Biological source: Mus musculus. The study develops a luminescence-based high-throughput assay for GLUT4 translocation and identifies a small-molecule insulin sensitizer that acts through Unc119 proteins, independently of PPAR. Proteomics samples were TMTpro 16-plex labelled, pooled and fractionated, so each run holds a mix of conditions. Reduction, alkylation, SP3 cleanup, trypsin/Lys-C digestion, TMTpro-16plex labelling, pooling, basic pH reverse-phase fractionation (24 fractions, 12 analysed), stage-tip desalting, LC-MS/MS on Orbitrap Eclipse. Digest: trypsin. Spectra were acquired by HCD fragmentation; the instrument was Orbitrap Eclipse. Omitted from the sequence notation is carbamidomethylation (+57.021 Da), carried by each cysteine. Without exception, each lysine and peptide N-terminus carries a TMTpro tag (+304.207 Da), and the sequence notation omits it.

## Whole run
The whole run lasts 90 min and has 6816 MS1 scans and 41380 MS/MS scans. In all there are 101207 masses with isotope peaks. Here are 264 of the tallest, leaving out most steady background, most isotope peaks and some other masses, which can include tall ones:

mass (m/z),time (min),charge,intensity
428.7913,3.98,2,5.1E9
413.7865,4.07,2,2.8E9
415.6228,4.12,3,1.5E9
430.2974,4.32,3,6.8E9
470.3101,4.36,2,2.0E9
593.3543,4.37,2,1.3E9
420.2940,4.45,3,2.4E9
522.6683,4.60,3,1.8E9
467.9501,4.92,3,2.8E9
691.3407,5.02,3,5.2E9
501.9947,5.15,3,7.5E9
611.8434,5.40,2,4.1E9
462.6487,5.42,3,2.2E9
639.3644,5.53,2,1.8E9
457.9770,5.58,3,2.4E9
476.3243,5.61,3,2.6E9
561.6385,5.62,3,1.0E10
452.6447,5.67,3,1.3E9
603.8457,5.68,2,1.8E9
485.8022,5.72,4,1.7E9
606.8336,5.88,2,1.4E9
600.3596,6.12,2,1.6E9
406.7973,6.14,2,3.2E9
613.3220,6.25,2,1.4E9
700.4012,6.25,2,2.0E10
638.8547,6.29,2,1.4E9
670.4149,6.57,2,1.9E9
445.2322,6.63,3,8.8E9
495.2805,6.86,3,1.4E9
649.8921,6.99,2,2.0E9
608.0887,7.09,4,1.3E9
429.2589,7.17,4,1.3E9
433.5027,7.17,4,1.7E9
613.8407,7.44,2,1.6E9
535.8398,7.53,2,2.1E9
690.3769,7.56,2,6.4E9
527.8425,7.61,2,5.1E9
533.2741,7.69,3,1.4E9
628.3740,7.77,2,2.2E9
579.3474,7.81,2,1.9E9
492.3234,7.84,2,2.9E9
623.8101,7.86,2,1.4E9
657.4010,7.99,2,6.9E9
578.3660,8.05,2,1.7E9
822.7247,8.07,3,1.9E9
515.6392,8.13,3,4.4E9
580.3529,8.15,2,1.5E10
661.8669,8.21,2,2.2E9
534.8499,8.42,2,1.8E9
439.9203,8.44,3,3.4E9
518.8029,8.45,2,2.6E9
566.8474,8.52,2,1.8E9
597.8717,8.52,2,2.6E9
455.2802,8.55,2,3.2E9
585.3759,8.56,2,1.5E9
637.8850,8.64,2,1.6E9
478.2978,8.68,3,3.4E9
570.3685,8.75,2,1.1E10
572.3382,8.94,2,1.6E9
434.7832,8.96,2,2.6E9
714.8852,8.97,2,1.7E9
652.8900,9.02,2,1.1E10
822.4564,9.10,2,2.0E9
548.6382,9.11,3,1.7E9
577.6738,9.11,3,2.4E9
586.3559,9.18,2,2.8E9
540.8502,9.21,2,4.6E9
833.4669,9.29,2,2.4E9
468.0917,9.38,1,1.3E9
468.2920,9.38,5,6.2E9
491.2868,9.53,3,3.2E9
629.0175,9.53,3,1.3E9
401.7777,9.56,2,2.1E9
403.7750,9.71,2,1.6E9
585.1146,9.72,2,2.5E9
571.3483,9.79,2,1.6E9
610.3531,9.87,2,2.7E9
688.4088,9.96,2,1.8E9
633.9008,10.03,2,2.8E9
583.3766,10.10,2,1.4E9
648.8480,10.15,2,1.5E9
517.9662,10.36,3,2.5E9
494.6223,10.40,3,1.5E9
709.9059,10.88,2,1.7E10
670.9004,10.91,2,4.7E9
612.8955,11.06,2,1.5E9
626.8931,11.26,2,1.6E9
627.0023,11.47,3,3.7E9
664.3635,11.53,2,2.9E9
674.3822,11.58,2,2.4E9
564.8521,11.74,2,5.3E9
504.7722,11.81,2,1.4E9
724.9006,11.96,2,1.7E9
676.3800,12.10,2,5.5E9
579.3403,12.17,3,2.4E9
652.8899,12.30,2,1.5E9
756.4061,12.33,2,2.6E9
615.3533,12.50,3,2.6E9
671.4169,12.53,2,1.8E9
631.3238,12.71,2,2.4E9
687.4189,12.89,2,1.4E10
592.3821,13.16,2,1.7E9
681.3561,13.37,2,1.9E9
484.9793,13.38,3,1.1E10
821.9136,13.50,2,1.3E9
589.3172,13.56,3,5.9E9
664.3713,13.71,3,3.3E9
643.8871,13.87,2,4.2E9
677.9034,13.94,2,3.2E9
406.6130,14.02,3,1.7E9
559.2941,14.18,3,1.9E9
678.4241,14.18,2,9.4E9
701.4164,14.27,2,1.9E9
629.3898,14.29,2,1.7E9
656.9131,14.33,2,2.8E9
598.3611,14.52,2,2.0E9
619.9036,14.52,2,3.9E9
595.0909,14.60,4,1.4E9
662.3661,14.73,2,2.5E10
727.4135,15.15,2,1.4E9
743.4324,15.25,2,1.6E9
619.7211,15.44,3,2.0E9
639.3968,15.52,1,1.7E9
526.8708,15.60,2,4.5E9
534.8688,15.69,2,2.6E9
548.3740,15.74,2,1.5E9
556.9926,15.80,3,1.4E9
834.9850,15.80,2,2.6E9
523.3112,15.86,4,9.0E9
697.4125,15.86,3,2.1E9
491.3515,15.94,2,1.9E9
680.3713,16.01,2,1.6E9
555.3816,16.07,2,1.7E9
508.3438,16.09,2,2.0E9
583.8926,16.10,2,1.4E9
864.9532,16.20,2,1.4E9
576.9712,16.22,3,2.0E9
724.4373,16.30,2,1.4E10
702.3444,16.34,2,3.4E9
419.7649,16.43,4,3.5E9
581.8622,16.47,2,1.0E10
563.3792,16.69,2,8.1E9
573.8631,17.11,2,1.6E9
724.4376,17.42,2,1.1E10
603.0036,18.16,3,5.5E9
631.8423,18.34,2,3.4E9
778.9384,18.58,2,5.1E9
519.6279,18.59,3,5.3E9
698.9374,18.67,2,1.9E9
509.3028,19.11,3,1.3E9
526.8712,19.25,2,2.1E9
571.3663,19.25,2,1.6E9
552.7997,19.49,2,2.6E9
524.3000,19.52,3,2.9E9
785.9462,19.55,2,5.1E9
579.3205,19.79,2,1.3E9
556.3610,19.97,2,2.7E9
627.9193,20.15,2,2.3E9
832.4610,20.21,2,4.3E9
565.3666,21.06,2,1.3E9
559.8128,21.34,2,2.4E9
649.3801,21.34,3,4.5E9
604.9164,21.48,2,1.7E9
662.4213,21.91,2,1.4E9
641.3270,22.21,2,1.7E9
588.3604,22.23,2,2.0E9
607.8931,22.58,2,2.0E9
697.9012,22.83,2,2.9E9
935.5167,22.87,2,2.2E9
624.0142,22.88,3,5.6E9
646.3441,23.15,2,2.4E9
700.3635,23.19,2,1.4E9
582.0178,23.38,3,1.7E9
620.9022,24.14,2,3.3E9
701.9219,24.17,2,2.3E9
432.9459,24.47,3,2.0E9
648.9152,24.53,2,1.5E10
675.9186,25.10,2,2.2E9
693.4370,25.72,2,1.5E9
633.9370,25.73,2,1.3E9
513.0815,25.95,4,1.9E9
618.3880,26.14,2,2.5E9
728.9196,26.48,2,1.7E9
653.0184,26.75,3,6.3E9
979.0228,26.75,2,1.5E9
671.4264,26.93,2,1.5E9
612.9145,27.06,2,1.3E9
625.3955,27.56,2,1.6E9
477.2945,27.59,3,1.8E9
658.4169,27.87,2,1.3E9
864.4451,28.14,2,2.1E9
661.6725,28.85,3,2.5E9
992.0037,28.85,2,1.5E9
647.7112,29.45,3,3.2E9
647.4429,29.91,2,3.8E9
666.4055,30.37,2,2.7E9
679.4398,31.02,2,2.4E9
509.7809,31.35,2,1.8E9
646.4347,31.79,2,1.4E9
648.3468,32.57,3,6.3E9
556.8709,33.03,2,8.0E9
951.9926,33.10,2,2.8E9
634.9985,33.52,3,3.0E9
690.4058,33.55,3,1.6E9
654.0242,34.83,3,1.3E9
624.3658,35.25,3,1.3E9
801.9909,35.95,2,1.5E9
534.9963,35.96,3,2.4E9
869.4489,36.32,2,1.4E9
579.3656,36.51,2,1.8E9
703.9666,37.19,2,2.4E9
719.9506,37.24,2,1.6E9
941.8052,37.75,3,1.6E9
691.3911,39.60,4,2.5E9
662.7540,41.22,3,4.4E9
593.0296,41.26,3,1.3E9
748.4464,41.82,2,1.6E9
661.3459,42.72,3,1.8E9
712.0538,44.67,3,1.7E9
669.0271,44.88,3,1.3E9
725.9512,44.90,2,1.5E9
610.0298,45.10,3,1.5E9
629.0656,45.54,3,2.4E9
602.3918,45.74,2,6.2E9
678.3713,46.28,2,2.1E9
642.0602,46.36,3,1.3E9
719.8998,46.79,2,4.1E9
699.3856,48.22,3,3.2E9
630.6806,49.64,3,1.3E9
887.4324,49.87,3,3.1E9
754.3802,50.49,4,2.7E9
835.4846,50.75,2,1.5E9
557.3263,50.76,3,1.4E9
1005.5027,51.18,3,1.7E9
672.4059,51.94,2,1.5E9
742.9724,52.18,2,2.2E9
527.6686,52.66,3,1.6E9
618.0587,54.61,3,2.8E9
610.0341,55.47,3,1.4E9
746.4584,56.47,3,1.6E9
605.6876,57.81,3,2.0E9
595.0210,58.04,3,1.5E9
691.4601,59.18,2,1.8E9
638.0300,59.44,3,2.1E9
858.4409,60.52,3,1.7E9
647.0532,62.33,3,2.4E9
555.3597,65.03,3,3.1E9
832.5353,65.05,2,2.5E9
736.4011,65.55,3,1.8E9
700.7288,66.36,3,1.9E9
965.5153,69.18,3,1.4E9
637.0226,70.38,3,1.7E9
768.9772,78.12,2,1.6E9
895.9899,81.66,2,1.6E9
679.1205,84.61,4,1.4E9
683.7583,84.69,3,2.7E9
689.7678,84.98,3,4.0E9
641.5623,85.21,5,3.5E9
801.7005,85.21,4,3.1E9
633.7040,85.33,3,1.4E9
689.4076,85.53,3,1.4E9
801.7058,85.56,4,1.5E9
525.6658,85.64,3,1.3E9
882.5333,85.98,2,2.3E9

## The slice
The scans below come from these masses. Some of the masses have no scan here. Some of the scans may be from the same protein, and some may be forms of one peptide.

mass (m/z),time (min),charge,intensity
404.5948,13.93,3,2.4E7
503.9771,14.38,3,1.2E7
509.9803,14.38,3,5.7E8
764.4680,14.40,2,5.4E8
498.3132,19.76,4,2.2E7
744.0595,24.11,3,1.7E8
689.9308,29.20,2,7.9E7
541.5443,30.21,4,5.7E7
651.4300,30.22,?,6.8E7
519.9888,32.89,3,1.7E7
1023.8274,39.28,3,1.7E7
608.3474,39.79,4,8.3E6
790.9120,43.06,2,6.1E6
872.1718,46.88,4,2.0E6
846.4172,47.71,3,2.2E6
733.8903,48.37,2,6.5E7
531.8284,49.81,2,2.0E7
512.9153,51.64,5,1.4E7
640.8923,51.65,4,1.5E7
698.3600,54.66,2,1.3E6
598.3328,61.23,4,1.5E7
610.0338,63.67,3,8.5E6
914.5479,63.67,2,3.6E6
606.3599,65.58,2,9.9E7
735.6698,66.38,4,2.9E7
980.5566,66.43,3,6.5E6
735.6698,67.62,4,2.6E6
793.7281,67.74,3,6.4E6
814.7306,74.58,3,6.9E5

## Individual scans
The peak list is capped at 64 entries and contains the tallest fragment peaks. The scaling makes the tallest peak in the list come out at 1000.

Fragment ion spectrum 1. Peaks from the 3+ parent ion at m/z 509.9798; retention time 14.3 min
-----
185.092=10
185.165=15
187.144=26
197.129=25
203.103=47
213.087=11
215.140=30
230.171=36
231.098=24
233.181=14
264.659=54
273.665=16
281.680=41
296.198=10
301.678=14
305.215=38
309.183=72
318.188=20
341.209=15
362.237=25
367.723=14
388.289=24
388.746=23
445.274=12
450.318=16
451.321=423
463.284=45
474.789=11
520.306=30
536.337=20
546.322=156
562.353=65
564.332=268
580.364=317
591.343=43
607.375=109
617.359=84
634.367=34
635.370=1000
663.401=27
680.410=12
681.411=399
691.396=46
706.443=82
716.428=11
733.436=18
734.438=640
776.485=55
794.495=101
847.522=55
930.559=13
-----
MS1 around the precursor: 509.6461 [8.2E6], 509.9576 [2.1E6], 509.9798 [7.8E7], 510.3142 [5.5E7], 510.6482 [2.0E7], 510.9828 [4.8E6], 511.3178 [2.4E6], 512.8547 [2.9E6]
Peptide call: GTTAVLTEK - very high, 99%
Protein: Proteasome subunit beta type-7 (Psmb7, P70195)
Ion assignments:
b4: 635.370
b5: 734.438
y1: 451.321
y3: 681.411
y2: 580.364
b3: 564.332
b3-H2O: 546.322
a4: 607.375
y4: 794.495
b4-H2O: 617.359
a5: 706.443
y2-H2O: 562.353
b6: 847.522
y4-H2O: 776.485
TT internal: 203.103
b2: 463.284
y2-H2O 2+: 281.680
intact tag: 305.215
LT internal: 215.140
y3-H2O: 663.401
LT-CO internal: 187.144
LT-H2O internal: 197.129
b1: 362.237
TE internal: 231.098
y4-H2O 2+: 388.746
a3: 536.337
y3 2+: 341.209
b7-H2O: 930.559
b2-H2O: 445.274
TE-H2O internal: 213.087
b5-H2O: 716.428
TT-H2O internal: 185.092

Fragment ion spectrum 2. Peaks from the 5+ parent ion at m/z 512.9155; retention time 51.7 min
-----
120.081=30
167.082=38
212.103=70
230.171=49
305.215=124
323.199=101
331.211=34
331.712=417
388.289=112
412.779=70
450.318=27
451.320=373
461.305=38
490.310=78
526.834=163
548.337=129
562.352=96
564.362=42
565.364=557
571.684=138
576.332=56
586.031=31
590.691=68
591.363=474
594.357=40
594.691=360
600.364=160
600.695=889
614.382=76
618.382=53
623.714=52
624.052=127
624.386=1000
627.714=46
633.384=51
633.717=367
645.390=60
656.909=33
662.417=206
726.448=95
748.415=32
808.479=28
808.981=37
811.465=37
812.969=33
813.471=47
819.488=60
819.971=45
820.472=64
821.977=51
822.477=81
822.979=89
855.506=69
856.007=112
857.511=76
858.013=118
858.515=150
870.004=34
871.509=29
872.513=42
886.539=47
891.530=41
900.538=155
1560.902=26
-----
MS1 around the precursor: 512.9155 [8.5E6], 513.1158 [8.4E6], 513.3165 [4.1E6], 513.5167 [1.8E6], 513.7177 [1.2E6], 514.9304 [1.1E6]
Peptide call: SKLDFLRPFSVPNK - very high, 99%
Protein: Proteasome subunit beta type-7 (Psmb7, P70195)
Ion assignments:
b10 3+: 600.695
y2: 565.364
b5-H2O 2+: 591.363
y3 2+: 331.712
y1: 451.320
b11 3+: 633.717
y3: 662.417
b4 2+: 526.834
b5 2+: 600.364
b10 2+: 900.538
b9 3+: 571.684
y2-NH3: 548.337
intact tag: 305.215
y3-NH3 2+: 323.199
b7-NH3 2+: 726.448
b7 3+: 490.310
PN internal: 212.103
b2 2+: 412.779
y3-NH3: 645.390
b10-H2O 2+: 891.530
b6 2+: 656.909
F immonium: 120.081

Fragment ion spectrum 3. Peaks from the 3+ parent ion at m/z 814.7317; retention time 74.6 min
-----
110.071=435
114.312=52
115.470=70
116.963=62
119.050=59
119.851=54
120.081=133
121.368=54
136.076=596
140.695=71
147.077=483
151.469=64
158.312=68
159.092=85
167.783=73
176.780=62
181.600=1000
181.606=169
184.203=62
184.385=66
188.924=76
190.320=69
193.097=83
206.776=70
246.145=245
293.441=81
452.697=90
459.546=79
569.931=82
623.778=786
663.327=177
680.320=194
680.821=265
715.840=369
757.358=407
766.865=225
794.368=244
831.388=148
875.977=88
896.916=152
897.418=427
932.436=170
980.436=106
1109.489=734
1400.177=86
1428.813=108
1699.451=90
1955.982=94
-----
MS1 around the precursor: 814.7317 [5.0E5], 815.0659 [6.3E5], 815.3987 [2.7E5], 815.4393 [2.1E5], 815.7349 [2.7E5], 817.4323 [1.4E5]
Peptide call: QDDMWEHIATFNALGYVQ - very high, 99%
Protein: NudC domain-containing protein 1 (Nudcd1, Q6PIP5)
Ion assignments:
b7 2+: 623.778
b6: 1109.489
Y immonium: 136.076
y1: 147.077
H immonium: 110.071
b10-H2O 2+: 757.358
b9 2+: 715.840
b8 2+ isotope: 680.821
y2: 246.145
b4: 794.368
b8 2+: 680.320
b3: 663.327
b13 2+: 932.436
b12 2+: 896.916
b11-NH3 2+: 831.388
F immonium: 120.081
W immonium: 159.092

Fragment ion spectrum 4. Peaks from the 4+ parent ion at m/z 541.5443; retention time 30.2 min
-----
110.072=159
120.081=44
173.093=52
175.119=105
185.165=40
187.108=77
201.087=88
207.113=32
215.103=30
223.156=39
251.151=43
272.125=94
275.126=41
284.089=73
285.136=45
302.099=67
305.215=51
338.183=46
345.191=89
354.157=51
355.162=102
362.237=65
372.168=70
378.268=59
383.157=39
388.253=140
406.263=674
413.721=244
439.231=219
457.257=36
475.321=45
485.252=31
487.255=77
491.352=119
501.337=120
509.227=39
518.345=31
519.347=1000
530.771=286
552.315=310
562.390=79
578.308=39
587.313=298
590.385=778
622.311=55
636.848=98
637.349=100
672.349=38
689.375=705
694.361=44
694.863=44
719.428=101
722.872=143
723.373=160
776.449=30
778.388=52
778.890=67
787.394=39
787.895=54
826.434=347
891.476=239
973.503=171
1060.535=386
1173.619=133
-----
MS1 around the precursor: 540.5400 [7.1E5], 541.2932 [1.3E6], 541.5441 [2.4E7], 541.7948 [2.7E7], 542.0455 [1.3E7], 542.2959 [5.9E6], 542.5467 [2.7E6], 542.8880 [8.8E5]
Peptide call: TLAEGDVLSFHHITYR - very high, 99%
Protein: Broad substrate specificity ATP-binding cassette transporter ABCG2 (Abcg2, Q7TMS5)
Ion assignments:
b2: 519.347
b3: 590.385
y5: 689.375
b1: 406.263
y8: 1060.535
y6: 826.434
y4: 552.315
y9 2+: 587.313
y8 2+: 530.771
y6 2+: 413.721
b6: 891.476
y3: 439.231
y7: 973.503
y12 2+ isotope: 723.373
H immonium: 110.072
y12 2+: 722.872
y9: 1173.619
b2-H2O: 501.337
a2: 491.352
y1: 175.119
b4: 719.428
y10 2+ isotope: 637.349
y10 2+: 636.848
GDV internal: 272.125
y5 2+: 345.191
AE internal: 201.087
a3: 562.390
y7 2+: 487.255
DV-CO internal: 187.108
EGD-H2O internal: 284.089
SFH internal: 372.168
y13-H2O 2+ isotope: 778.890
EGD internal: 302.099
a1: 378.268
y13 2+ isotope: 787.895
y13-H2O 2+: 778.388
AE-CO internal: 173.093
SFH-H2O internal: 354.157
intact tag: 305.215
y2: 338.183
FH internal: 285.136
y11 2+ isotope: 694.863
y11 2+: 694.361
F immonium: 120.081
HI internal: 251.151
HH internal: 275.126
HI-CO internal: 223.156
SFHH internal: 509.227
y9-H2O 2+: 578.308
y13 2+: 787.394
y5-NH3: 672.349
LSFH internal: 485.252
b5: 776.449
DV internal: 215.103

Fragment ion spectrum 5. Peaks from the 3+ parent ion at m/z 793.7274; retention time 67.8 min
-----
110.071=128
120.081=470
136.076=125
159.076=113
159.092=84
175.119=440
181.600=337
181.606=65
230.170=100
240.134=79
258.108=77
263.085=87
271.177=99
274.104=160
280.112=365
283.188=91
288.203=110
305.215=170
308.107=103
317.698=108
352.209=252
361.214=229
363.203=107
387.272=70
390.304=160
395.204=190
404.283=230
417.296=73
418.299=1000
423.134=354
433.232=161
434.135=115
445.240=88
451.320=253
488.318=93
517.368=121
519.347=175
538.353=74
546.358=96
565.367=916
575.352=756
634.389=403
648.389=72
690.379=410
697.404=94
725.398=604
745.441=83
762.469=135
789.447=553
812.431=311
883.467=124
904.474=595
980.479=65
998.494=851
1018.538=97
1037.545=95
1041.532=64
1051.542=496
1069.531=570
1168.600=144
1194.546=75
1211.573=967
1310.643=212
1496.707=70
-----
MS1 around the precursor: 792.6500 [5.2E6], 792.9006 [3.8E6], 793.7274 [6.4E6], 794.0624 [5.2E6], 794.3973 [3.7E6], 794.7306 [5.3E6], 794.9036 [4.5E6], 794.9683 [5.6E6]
Peptide call: LFCSADAVCFDVDSTVIR - very high, 99%
Protein: Phosphoserine phosphatase (Psph, Q99LS3)
Ion assignments:
b1: 418.299
y10: 1211.573
b2: 565.367
b6: 998.494
y5: 575.352
b3: 725.398
y8: 904.474
b7: 1069.531
y7: 789.447
y9: 1051.542
F immonium: 120.081
y1: 175.119
y6: 690.379
FC-CO internal: 280.112
CFD internal: 423.134
b4: 812.431
y11: 1310.643
intact tag: 305.215
a1: 390.304
SAD internal: 274.104
b8: 1168.600
b5: 883.467
CSAD internal: 434.135
SA internal: 159.076
y2: 288.203
FC internal: 308.107
y2-NH3: 271.177
a3: 697.404
y4: 488.318
ADA internal: 258.108
y10-NH3: 1194.546
y13: 1496.707
y3: 387.272
b6-H2O: 980.479
a7: 1041.532

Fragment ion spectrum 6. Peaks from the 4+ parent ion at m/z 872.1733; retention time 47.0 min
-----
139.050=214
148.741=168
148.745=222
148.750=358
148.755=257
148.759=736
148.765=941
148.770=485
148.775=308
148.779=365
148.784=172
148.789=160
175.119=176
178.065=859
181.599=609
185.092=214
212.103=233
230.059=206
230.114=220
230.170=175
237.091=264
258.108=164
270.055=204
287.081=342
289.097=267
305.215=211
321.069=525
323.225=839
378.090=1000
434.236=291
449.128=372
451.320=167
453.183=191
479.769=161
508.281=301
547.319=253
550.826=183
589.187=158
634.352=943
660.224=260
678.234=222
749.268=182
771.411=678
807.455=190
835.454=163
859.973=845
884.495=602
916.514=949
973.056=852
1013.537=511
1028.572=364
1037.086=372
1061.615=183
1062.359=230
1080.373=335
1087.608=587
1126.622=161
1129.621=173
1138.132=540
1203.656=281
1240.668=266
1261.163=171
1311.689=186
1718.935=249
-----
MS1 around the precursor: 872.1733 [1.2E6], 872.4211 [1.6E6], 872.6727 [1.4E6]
Peptide call: CCGAGTAADTDMTTQLISSNLELHSLTTGR - high, 90%
Protein: Proteasome subunit beta type-7 (Psmb7, P70195)
Ion assignments:
y6: 634.352
y7: 771.411
y8: 884.495
y9: 1013.537
y4: 434.236
y11: 1240.668
y5: 547.319
intact tag: 305.215
y1: 175.119
y10: 1126.622

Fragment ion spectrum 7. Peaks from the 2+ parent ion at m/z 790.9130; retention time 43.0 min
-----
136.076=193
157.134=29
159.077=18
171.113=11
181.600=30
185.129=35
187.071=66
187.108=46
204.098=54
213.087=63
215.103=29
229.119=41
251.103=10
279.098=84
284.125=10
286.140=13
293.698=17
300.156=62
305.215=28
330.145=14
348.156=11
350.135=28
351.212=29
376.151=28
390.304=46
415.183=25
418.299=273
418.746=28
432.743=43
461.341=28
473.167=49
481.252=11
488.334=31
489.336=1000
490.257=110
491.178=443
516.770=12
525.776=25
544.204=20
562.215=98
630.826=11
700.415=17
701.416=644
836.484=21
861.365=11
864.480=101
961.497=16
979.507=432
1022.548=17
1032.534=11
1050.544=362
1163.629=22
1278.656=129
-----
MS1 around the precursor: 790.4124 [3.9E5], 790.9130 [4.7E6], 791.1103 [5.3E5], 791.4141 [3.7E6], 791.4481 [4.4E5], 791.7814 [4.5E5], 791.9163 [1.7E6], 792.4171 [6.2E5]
Peptide call: LAPDYDALDVAN - very high, 99%
Protein: Large ribosomal subunit protein uL23 (Rpl23a, P62751)
Ion assignments:
b2: 489.336
b4: 701.416
PDYD internal: 491.178
b6: 979.507
b7: 1050.544
b1: 418.299
Y immonium: 136.076
b9: 1278.656
b5: 864.480
PDYDA internal: 562.215
DY internal: 279.098
y2-NH3: 187.071
PD internal: 213.087
DAL internal: 300.156
y2: 204.098
a1: 390.304
DV-CO internal: 187.108
LD internal: 229.119
AL internal: 185.129
AL-CO internal: 157.134
DV internal: 215.103
a2: 461.341
PDY internal: 376.151
YDA internal: 350.135
intact tag: 305.215
DALD internal: 415.183
b8: 1163.629
a5: 836.484
a7: 1022.548
b6-H2O: 961.497
y3-NH3: 286.140
VA internal: 171.113
b7-H2O: 1032.534
APD internal: 284.125
DY-CO internal: 251.103

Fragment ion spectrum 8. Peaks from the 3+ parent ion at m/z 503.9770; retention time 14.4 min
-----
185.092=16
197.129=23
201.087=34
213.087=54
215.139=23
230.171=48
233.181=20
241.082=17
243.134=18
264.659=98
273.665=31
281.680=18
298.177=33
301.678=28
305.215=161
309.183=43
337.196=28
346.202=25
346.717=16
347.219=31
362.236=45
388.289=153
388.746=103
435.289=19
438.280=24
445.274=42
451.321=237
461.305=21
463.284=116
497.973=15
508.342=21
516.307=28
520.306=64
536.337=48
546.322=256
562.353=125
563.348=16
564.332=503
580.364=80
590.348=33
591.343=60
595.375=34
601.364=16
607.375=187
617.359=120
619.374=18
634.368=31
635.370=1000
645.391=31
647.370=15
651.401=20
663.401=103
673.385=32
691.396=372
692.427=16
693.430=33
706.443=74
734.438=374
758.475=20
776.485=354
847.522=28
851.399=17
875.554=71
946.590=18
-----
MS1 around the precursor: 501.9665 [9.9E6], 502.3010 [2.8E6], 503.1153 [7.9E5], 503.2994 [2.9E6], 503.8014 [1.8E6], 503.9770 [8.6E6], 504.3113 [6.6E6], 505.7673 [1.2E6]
Relative to scan 1, this peptide measures about 18.01 Da lighter. Shared peaks include scan 1's b1, b2, b3, b4, b5, b6, y1 and y2. Moved by the same mass: scan 1's y3 to 663.401, y4 to 776.485.
Peptide call: GTTAVLT(-h2o)EK - high, 85%; or GTTAVLTE(-h2o)K - very low, 5%
Same sequence; the site is what is uncertain.
Protein: Proteasome subunit beta type-7 (Psmb7, P70195)
Ion assignments for the first candidate:
b4: 635.370
b3: 564.332
b5: 734.438
y4: 776.485
b3-H2O: 546.322
y1: 451.321
a4: 607.375
intact tag: 305.215
y2-H2O: 562.353
b4-H2O: 617.359
b2: 463.284
y3: 663.401
y4 2+: 388.746
y2: 580.364
a5: 706.443
y5: 875.554
T(-h2o)E internal: 213.087
a3: 536.337
b1: 362.236
b2-H2O: 445.274
y3-H2O: 645.391
b6: 847.522
y5 2+: 438.280
LT(-h2o) internal: 197.129
y4-H2O: 758.475
a2: 435.289
y6: 946.590
y2-H2O 2+: 281.680
T(-h2o)E-CO internal: 185.092
precursor-H2O 3+: 497.973

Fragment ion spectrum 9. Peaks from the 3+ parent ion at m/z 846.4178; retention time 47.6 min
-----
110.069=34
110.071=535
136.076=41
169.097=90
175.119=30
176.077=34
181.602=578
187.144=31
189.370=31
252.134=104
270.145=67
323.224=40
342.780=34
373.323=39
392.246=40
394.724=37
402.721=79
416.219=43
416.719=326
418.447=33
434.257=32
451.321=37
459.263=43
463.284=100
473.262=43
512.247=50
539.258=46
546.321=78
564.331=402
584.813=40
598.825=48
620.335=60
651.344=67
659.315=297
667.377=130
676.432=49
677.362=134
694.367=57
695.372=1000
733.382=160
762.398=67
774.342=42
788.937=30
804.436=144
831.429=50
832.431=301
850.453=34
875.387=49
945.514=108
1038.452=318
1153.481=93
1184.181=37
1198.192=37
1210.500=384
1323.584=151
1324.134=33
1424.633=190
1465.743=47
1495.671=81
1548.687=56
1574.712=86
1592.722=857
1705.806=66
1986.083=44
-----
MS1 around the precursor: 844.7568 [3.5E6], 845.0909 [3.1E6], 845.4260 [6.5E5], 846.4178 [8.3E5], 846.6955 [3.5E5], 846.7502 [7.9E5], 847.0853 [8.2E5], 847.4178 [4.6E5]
Peptide call: SATMHLPATIGDYTDFYSSR - very high, 99%
Protein: Fumarylacetoacetase (Fah, P35505)
Ion assignments:
b4: 695.372
y14: 1592.722
H immonium: 110.071
b3: 564.331
y10: 1210.500
b5 2+: 416.719
y8: 1038.452
b5: 832.431
y5: 659.315
y12: 1424.633
y11: 1323.584
a5: 804.436
b4-H2O: 677.362
a4: 667.377
b6: 945.514
PAT-H2O internal: 252.134
b2: 463.284
y9: 1153.481
PA internal: 169.097
y14-H2O: 1574.712
y13: 1495.671
b3-H2O: 546.321
PAT internal: 270.145
y15: 1705.806
y4: 512.247
y7: 875.387
b9-H2O 2+: 598.825
b6 2+: 473.262
y6: 774.342
Y immonium: 136.076
b1: 392.246
y1: 175.119

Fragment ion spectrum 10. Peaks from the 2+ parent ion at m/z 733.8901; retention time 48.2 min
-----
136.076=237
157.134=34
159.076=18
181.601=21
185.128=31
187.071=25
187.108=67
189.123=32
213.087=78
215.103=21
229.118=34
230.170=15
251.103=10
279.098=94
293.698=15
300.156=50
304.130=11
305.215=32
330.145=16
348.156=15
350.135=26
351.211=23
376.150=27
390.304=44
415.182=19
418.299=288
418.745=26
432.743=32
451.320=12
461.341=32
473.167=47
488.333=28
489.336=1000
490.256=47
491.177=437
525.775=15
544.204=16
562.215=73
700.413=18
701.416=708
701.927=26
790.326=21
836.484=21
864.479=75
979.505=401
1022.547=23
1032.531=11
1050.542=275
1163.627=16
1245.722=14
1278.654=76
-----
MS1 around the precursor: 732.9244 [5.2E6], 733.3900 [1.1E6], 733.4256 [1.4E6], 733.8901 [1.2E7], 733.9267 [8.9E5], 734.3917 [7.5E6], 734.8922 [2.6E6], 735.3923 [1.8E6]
Relative to scan 7, this peptide measures about 114.05 Da lighter. Recurring here: that scan's b1, b2, b4, b5, b6, b7, b8 and b9.
Peptide call: LAPDYDALDVA - very high, 99%
Protein: Large ribosomal subunit protein uL23 (Rpl23a, P62751)
Ion assignments:
b2: 489.336
b4: 701.416
PDYD internal: 491.177
b6: 979.505
b1: 418.299
b7: 1050.542
Y immonium: 136.076
DY internal: 279.098
PD internal: 213.087
b9: 1278.654
b5: 864.479
PDYDA internal: 562.215
DV-CO internal: 187.108
DAL internal: 300.156
a1: 390.304
LD internal: 229.118
AL-CO internal: 157.134
intact tag: 305.215
y2: 189.123
a2: 461.341
AL internal: 185.128
PDY internal: 376.150
YDA internal: 350.135
DA internal: 187.071
a7: 1022.547
DV internal: 215.103
a5: 836.484
DALD internal: 415.182
DA-CO internal: 159.076
b8: 1163.627
b7-H2O: 1032.531
DY-CO internal: 251.103

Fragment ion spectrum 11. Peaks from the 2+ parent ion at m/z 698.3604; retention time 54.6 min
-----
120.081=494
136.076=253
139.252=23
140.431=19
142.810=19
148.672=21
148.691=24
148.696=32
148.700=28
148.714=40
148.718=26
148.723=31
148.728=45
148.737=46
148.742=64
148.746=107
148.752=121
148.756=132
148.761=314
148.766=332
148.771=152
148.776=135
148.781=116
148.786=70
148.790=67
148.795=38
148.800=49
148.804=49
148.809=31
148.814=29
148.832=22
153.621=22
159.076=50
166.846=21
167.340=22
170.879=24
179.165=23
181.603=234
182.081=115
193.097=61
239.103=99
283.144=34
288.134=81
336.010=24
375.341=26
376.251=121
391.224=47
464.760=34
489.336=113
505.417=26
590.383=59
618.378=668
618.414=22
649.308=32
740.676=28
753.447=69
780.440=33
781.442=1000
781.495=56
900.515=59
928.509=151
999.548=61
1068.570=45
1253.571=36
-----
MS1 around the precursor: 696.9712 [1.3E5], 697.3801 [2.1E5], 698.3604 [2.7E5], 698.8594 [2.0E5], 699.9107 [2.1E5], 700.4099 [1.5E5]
Peptide call: ALEYFASAGY - very high, 99%
Protein: Broad substrate specificity ATP-binding cassette transporter ABCG2 (Abcg2, Q7TMS5)
Ion assignments:
b4: 781.442
b3: 618.378
F immonium: 120.081
Y immonium: 136.076
b5: 928.509
b1: 376.251
y1: 182.081
b2: 489.336
y2: 239.103
a4: 753.447
b6: 999.548
a5: 900.515
a3: 590.383
AS internal: 159.076
b7-H2O: 1068.570

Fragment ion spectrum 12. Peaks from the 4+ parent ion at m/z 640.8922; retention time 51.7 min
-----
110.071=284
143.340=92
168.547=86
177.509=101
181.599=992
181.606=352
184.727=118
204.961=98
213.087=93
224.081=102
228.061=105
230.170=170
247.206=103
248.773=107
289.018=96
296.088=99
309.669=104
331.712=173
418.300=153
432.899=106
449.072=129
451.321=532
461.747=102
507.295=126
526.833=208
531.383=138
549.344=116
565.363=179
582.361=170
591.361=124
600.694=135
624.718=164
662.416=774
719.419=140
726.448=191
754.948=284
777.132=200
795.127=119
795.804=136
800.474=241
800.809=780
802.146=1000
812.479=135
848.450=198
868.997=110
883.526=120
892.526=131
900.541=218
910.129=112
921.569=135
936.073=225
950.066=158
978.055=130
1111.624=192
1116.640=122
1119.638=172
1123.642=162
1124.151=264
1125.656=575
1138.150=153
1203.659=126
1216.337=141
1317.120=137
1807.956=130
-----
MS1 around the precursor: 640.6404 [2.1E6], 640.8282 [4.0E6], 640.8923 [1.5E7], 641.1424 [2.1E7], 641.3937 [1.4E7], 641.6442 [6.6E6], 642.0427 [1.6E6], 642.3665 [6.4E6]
Same neutral mass as scan 2, in a different charge state and at about the same time. The peaks in common include that scan's b4 2+, b10 2+, b10 3+, y1, y2, y3 and y3 2+.
Peptide call: SKLDFLRPFSVPNK - very high, 99%
Protein: Proteasome subunit beta type-7 (Psmb7, P70195)
Ion assignments:
y3: 662.416
y1: 451.321
y10 2+: 754.948
b10 2+: 900.541
b4 2+: 526.833
b7-NH3 2+: 726.448
y2: 565.363
y3 2+: 331.712
b11 2+: 950.066
b10 3+: 600.694
b5-H2O 2+: 591.361
y12 2+: 868.997

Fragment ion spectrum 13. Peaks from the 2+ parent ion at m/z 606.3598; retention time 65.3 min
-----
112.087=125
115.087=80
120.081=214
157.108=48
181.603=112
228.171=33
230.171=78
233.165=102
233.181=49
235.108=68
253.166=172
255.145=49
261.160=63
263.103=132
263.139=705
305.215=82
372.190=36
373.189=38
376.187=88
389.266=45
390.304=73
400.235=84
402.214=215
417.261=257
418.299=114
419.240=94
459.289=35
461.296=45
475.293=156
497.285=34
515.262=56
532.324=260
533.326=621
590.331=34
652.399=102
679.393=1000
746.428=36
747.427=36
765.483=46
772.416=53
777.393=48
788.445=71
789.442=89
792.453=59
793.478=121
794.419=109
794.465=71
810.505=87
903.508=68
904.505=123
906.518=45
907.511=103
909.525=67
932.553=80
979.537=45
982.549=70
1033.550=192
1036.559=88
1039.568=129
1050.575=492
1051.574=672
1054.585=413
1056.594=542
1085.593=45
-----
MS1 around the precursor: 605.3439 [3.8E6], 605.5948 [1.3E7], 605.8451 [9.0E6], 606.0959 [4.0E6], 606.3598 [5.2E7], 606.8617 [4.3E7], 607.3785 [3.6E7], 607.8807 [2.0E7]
Peptide call: LDFLRPF - very high, 98%
Protein: Proteasome subunit beta type-7 (Psmb7, P70195)
Ion assignments:
y5: 679.393
y2: 263.139
b2: 533.326
y4: 532.324
FLR internal: 417.261
y3-NH3: 402.214
F immonium: 120.081
b5 2+: 475.293
DF internal: 263.103
R-NH3 immonium: 112.087
b4: 793.478
b1: 418.299
y6: 794.419
a3: 652.399
FL-CO internal: 233.165
y3: 419.240
DFL internal: 376.187
intact tag: 305.215
b5-NH3: 932.553
a1: 390.304
DF-CO internal: 235.108
FL internal: 261.160
y6-NH3: 777.393
a4: 765.483

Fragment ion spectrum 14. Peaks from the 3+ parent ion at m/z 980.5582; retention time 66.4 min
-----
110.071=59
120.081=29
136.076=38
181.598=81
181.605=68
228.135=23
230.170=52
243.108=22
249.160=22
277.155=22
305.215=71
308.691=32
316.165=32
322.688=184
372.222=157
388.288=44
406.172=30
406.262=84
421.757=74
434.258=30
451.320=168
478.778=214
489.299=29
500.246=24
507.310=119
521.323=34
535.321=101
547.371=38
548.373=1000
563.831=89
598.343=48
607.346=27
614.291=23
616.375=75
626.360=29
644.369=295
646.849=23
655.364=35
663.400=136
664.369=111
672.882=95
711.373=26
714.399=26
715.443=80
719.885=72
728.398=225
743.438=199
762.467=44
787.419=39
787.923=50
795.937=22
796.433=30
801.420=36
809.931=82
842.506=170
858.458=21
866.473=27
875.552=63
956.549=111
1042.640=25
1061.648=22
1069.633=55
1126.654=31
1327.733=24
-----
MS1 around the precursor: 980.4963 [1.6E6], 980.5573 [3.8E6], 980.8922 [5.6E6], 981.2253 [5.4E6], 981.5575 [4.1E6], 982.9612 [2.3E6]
Peptide call: TTHVVNLGSNQYLFSVIVDPK - very high, 99%
Protein: NudC domain-containing protein 1 (Nudcd1, Q6PIP5)
Ion assignments:
y2: 548.373
b3: 644.369
b11 2+: 728.398
b6 2+: 478.778
b4: 743.438
b3 2+: 322.688
b5: 842.506
y1: 451.320
b4 2+: 372.222
y3: 663.400
b2: 507.310
b6: 956.549
b10 2+: 664.369
b7 2+: 535.321
b8 2+: 563.831
b1: 406.262
b12 2+: 809.931
a4: 715.443
a3: 616.375
b5 2+: 421.757
b11-NH3 2+: 719.885
intact tag: 305.215
y5: 875.552
H immonium: 110.071
b7: 1069.633
b9-H2O 2+: 598.343
y4: 762.467
Y immonium: 136.076
b12-NH3 2+: 801.420
b10-H2O 2+: 655.364
b8: 1126.654
NQY internal: 406.172
F immonium: 120.081
b3-H2O: 626.360
b2-H2O: 489.299
b9 2+: 607.346
b13 2+: 866.473
b10: 1327.733
NL internal: 228.135
NQ internal: 243.108
YL-CO internal: 249.160
y7: 1061.648
YL internal: 277.155

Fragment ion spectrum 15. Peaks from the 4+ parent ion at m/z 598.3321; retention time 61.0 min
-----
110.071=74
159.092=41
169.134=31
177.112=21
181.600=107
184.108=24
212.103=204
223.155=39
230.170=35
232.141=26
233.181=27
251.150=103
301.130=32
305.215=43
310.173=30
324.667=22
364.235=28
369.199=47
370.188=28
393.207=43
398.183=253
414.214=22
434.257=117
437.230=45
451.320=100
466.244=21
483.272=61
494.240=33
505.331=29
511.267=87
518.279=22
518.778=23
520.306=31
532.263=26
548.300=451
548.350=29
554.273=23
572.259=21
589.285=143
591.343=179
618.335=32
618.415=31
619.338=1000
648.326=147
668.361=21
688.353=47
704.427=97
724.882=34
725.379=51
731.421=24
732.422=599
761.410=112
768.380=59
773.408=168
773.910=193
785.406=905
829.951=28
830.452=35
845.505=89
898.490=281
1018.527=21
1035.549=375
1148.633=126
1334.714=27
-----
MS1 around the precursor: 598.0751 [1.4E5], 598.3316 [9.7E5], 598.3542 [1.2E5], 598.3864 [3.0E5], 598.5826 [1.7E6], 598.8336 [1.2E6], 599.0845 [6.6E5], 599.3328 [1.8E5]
Peptide call: ENALLPNWLHLPVGYHGR - very high, 99%
Protein: Fumarylacetoacetase (Fah, P35505)
Ion assignments:
b3: 619.338
y7: 785.406
b4: 732.422
b2: 548.300
y9: 1035.549
y8: 898.490
PNW internal: 398.183
PN internal: 212.103
y13 2+ isotope: 773.910
a3: 591.343
y13 2+: 773.408
PNWLH internal: 648.326
y5: 589.285
y10: 1148.633
b1: 434.257
PNWLHL internal: 761.410
LH internal: 251.150
a4: 704.427
b5: 845.505
LPNW internal: 511.267
H immonium: 110.071
y7-NH3: 768.380
y12 2+ isotope: 725.379
y6: 688.353
y3: 369.199
WLH internal: 437.230
y7 2+: 393.207
intact tag: 305.215
W immonium: 159.092
LH-CO internal: 223.155
y14 2+ isotope: 830.452
y12 2+: 724.882
NW internal: 301.130
a2: 520.306
y14 2+: 829.951
LHL internal: 364.235
y11: 1334.714
y2: 232.141
y4: 532.263
PN-CO internal: 184.108
PVGYH internal: 554.273
y9 2+ isotope: 518.778
NWL internal: 414.214
y9 2+: 518.279
y5-NH3: 572.259
y9-NH3: 1018.527

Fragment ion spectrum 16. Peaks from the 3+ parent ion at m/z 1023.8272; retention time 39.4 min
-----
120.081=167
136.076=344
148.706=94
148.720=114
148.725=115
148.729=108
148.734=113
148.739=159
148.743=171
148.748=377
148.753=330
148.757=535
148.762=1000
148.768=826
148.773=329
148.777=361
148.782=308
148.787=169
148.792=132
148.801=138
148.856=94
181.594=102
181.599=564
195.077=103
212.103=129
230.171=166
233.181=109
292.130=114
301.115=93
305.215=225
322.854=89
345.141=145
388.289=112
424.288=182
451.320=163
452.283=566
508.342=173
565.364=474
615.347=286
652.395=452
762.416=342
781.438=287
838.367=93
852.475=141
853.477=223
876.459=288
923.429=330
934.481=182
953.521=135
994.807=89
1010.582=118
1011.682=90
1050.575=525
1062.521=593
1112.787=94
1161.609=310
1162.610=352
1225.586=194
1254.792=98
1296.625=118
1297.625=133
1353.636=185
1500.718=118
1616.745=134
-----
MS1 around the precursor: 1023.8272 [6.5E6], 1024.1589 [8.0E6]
Peptide call: FYFNGEYAGFDEM(ox)QPTAESGGK - high, 90%
Protein: Phosphoserine phosphatase (Psph, Q99LS3)
Ion assignments:
b6: 1062.521
b1: 452.283
y8: 1050.575
y3: 565.364
y4: 652.395
y9-NH3 isotope: 1162.610
Y immonium: 136.076
b3: 762.416
y9-NH3: 1161.609
b4: 876.459
y5: 781.438
b2: 615.347
intact tag: 305.215
b7: 1225.586
b9: 1353.636
a1: 424.288
y2: 508.342
F immonium: 120.081
y1: 451.320
AESG internal: 345.141
y6: 852.475
y7: 953.521
b8 isotope: 1297.625
b8: 1296.625
b10: 1500.718
YAG internal: 292.130
NGE internal: 301.115

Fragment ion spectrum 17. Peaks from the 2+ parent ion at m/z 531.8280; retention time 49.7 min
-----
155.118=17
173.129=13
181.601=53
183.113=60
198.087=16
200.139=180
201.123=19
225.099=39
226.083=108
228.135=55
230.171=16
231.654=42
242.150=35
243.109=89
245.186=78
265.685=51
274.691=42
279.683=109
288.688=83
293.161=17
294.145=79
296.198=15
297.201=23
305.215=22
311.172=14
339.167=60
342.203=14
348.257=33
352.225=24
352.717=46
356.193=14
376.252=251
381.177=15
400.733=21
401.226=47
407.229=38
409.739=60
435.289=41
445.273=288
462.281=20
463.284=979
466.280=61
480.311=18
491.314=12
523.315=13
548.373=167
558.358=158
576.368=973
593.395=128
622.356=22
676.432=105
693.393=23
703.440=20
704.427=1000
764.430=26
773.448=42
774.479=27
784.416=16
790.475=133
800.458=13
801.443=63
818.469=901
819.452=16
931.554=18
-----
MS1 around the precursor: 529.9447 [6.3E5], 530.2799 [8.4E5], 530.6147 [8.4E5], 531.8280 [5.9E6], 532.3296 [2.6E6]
Peptide call: ASLQNLL - very high, 99%
Protein: Fumarylacetoacetase (Fah, P35505)
Ion assignments:
b4: 704.427
b2: 463.284
b3: 576.368
b5: 818.469
b2-H2O: 445.273
b1: 376.252
NL-CO internal: 200.139
a3: 548.373
b3-H2O: 558.358
a5: 790.475
a4: 676.432
QN internal: 243.109
y2: 245.186
b5-NH3: 801.443
SL-H2O internal: 183.113
NL internal: 228.135
a2: 435.289
LQ internal: 242.150
a1: 348.257
intact tag: 305.215
SL internal: 201.123
b6: 931.554
y3-NH3: 342.203
LQN internal: 356.193
b5-H2O: 800.458
SL-CO internal: 173.129
precursor-NH3 2+: 523.315

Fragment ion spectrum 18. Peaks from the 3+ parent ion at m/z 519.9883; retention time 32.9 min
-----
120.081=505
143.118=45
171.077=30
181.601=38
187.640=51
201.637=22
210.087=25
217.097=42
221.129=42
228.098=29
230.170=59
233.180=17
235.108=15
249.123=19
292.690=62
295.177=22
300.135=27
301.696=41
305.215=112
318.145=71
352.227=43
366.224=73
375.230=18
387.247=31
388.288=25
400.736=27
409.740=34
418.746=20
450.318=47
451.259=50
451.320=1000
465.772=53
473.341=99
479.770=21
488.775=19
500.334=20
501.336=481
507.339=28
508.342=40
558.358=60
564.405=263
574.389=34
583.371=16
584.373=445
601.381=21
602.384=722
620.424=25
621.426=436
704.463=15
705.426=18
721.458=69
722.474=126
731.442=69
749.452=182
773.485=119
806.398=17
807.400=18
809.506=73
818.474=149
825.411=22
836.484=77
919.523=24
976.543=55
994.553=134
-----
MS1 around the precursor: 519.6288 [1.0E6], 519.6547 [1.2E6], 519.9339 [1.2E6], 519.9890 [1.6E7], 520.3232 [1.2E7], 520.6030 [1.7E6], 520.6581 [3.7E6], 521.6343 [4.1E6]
Peptide call: PVTFSTGIK - very high, 99%
Protein: CDK-activating kinase assembly factor MAT1 (Mnat1, P51949)
Ion assignments:
y1: 451.320
b3: 602.384
F immonium: 120.081
b2: 501.336
b3-H2O: 584.373
y3: 621.426
y2: 564.405
b4: 749.452
b5-H2O: 818.474
b7: 994.553
y4: 722.474
intact tag: 305.215
a2: 473.341
b5: 836.484
y5: 809.506
b4-H2O: 731.442
a4: 721.458
b7-H2O: 976.543
FS-H2O internal: 217.097
TF-CO internal: 221.129
a3: 574.389
b6-H2O: 919.523
TF internal: 249.123
y4-H2O: 704.463
FS internal: 235.108

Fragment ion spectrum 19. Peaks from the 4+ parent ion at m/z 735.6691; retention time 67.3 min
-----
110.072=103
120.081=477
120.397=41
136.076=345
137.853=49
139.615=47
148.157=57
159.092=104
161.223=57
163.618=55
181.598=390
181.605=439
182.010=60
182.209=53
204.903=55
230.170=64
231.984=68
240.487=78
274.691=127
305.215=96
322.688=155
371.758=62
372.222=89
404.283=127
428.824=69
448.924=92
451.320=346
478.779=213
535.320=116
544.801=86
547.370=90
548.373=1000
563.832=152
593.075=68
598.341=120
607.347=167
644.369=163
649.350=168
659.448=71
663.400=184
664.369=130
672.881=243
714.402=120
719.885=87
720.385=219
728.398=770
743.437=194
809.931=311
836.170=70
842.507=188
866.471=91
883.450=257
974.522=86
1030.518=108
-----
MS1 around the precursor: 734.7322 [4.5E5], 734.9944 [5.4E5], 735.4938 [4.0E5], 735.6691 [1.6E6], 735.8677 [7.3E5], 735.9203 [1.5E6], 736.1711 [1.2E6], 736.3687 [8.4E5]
The same neutral mass as scan 14, at another charge. Recurring here: that scan's b9 2+, b10 2+, b11 2+, b12 2+, b13 2+, y1, y2 and y3.
Peptide call: TTHVVNLGSNQYLFSVIVDPK - very high, 99%
Protein: NudC domain-containing protein 1 (Nudcd1, Q6PIP5)
Ion assignments:
y2: 548.373
b11 2+: 728.398
F immonium: 120.081
y1: 451.320
Y immonium: 136.076
b12 2+: 809.931
b6 2+: 478.779
b4: 743.437
b5: 842.507
y3: 663.400
b9 2+: 607.347
b3: 644.369
b3 2+: 322.688
b8 2+: 563.832
b10 2+: 664.369
y2 2+: 274.691
b9-H2O 2+: 598.341
b7 2+: 535.320
H immonium: 110.072
intact tag: 305.215
b13 2+: 866.471
b4 2+: 372.222
b11-NH3 2+: 719.885
b15-H2O 2+: 974.522

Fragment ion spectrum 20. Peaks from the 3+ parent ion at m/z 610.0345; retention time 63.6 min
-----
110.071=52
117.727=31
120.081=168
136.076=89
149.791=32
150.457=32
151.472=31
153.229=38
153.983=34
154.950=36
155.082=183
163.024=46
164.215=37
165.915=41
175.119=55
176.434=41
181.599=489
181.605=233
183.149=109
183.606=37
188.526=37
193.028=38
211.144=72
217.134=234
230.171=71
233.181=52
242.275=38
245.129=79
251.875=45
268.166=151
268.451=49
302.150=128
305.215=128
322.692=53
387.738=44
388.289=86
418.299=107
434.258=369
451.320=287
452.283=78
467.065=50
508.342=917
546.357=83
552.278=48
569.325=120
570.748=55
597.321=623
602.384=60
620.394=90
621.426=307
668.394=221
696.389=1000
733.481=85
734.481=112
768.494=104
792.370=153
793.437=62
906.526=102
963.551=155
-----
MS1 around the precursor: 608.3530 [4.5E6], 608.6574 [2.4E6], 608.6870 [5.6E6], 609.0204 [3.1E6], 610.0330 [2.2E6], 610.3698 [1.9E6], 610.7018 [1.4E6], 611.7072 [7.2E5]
Peptide call: EYVPLGPFLGK - very high, 99%
Protein: Fumarylacetoacetase (Fah, P35505)
Ion assignments:
b3: 696.389
y2: 508.342
b2: 597.321
b1: 434.258
y3: 621.426
y1: 451.320
PF-CO internal: 217.134
a3: 668.394
GP internal: 155.082
F immonium: 120.081
b6: 963.551
PLG internal: 268.166
intact tag: 305.215
GPF internal: 302.150
a2: 569.325
PL-CO internal: 183.149
y4: 768.494
b5: 906.526
Y immonium: 136.076
PF internal: 245.129
PL internal: 211.144
b4: 793.437

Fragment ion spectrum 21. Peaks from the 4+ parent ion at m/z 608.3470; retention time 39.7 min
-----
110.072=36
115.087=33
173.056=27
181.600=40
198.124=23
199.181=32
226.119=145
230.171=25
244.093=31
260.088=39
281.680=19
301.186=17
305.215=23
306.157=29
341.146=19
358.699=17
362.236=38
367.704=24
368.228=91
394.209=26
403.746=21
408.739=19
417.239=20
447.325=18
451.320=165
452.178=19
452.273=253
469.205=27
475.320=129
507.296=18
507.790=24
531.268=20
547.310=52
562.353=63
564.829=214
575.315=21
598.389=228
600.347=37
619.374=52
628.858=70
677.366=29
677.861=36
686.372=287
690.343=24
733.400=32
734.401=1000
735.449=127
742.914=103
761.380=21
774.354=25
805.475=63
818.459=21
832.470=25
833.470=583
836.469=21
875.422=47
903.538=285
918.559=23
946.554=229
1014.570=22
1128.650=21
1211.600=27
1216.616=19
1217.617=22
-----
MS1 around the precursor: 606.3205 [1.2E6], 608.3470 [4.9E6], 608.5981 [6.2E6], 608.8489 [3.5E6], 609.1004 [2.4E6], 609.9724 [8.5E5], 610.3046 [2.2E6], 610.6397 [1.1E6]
Peptide call: GLSGDVLIN(deam)GAPQPAHFK - very high, 99%
Protein: Broad substrate specificity ATP-binding cassette transporter ABCG2 (Abcg2, Q7TMS5)
Ion assignments:
b5: 734.401
b6: 833.470
y10 2+: 686.372
y5: 903.538
y5 2+: 452.273
b7: 946.554
y2: 598.389
y7 2+: 564.829
y1: 451.320
PQ internal: 226.119
b2: 475.320
y3: 735.449
y11 2+: 742.914
y3 2+: 368.228
y9 2+: 628.858
b3: 562.353
a6: 805.475
b4: 619.374
SGD internal: 260.088
b1: 362.236
y8 2+: 600.347
H immonium: 110.072
y10-NH3 2+: 677.861
N(deam)GA internal: 244.093
PAH internal: 306.157
GD internal: 173.056
APQP internal: 394.209
y6-NH3 2+: 507.790
intact tag: 305.215
a7: 918.559
PQ-CO internal: 198.124
y6-NH3: 1014.570
y7: 1128.650
y4 2+: 403.746
PQPAH internal: 531.268
N(deam)GAP internal: 341.146
a2: 447.325

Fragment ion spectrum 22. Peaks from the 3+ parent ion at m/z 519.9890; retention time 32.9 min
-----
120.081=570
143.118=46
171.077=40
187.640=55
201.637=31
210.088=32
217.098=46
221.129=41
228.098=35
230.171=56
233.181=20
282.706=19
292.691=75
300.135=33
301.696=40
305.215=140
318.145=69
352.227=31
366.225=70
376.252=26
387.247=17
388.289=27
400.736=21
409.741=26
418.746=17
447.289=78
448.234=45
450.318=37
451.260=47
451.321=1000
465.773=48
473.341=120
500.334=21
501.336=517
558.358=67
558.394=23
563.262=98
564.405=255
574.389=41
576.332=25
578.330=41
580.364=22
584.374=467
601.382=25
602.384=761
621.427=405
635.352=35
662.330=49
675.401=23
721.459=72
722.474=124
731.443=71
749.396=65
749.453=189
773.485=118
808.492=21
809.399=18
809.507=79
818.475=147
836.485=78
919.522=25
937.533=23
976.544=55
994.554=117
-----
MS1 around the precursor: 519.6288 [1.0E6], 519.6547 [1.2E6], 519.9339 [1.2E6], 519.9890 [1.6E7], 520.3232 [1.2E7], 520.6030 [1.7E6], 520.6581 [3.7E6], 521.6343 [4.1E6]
Same precursor as scan 18 and at about the same time. Shared peaks include scan 18's b4, b5, b7, y1, y2, y3, y4 and y5.
Peptide call: PVTFSTGIK - very high, 99%
Protein: CDK-activating kinase assembly factor MAT1 (Mnat1, P51949)
Ion assignments:
y1: 451.321
b3: 602.384
F immonium: 120.081
b2: 501.336
b3-H2O: 584.374
y3: 621.427
y2: 564.405
b4: 749.453
b5-H2O: 818.475
intact tag: 305.215
y4: 722.474
a2: 473.341
b7: 994.554
y5: 809.507
b5: 836.485
a4: 721.459
b4-H2O: 731.443
b7-H2O: 976.544
a3: 574.389
b6-H2O: 919.522
b6: 937.533
a5: 808.492
y2 2+: 282.706

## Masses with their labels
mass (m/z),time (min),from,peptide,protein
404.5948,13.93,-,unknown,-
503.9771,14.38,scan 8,GTTAVLT(-h2o)EK (site uncertain),Psmb7
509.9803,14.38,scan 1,GTTAVLTEK,Psmb7
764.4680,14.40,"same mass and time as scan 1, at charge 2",GTTAVLTEK,Psmb7
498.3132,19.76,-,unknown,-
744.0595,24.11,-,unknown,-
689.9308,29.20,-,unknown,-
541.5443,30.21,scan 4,TLAEGDVLSFHHITYR,Abcg2
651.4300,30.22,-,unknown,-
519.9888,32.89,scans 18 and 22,PVTFSTGIK,Mnat1
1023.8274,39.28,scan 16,FYFNGEYAGFDEM(ox)QPTAESGGK,Psph
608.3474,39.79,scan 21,GLSGDVLIN(deam)GAPQPAHFK,Abcg2
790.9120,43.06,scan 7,LAPDYDALDVAN,Rpl23a
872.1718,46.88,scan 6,CCGAGTAADTDMTTQLISSNLELHSLTTGR,Psmb7
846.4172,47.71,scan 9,SATMHLPATIGDYTDFYSSR,Fah
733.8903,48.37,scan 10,LAPDYDALDVA,Rpl23a
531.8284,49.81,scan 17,ASLQNLL,Fah
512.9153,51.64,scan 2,SKLDFLRPFSVPNK,Psmb7
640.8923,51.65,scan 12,SKLDFLRPFSVPNK,Psmb7
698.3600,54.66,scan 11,ALEYFASAGY,Abcg2
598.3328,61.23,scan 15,ENALLPNWLHLPVGYHGR,Fah
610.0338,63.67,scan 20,EYVPLGPFLGK,Fah
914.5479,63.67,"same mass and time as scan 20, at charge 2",EYVPLGPFLGK,Fah
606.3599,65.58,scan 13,LDFLRPF,Psmb7
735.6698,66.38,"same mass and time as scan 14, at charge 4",TTHVVNLGSNQYLFSVIVDPK,Nudcd1
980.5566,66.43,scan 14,TTHVVNLGSNQYLFSVIVDPK,Nudcd1
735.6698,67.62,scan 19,TTHVVNLGSNQYLFSVIVDPK,Nudcd1
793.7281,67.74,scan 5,LFCSADAVCFDVDSTVIR,Psph
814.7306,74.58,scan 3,QDDMWEHIATFNALGYVQ,Nudcd1

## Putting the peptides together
- Scans 1, 2, 6, 8, 12 and 13: 4 peptides of Proteasome subunit beta type-7 (Psmb7, P70195). These scans cover residues 86-115, 224-237 and 250-258 of its 277 residues.
- Scans 3, 14 and 19: 2 peptides of NudC domain-containing protein 1 (Nudcd1, Q6PIP5). These scans cover residues 429-449 and 472-489 of its 582 residues.
- Scans 4, 11 and 21: 3 peptides of Broad substrate specificity ATP-binding cassette transporter ABCG2 (Abcg2, Q7TMS5). These scans cover residues 30-45, 100-117 and 272-281 of its 657 residues.
- Scans 5 and 16: 2 peptides of Phosphoserine phosphatase (Psph, Q99LS3). These scans cover residues 10-27 and 137-158 of its 225 residues.
- Scans 7 and 10: 2 peptides of Large ribosomal subunit protein uL23 (Rpl23a, P62751). These scans cover residues 140-151 of its 156 residues.
- Scans 9, 15, 17 and 20: 4 peptides of Fumarylacetoacetase (Fah, P35505). These scans cover residues 83-89, 112-131, 145-162 and 243-253 of its 419 residues.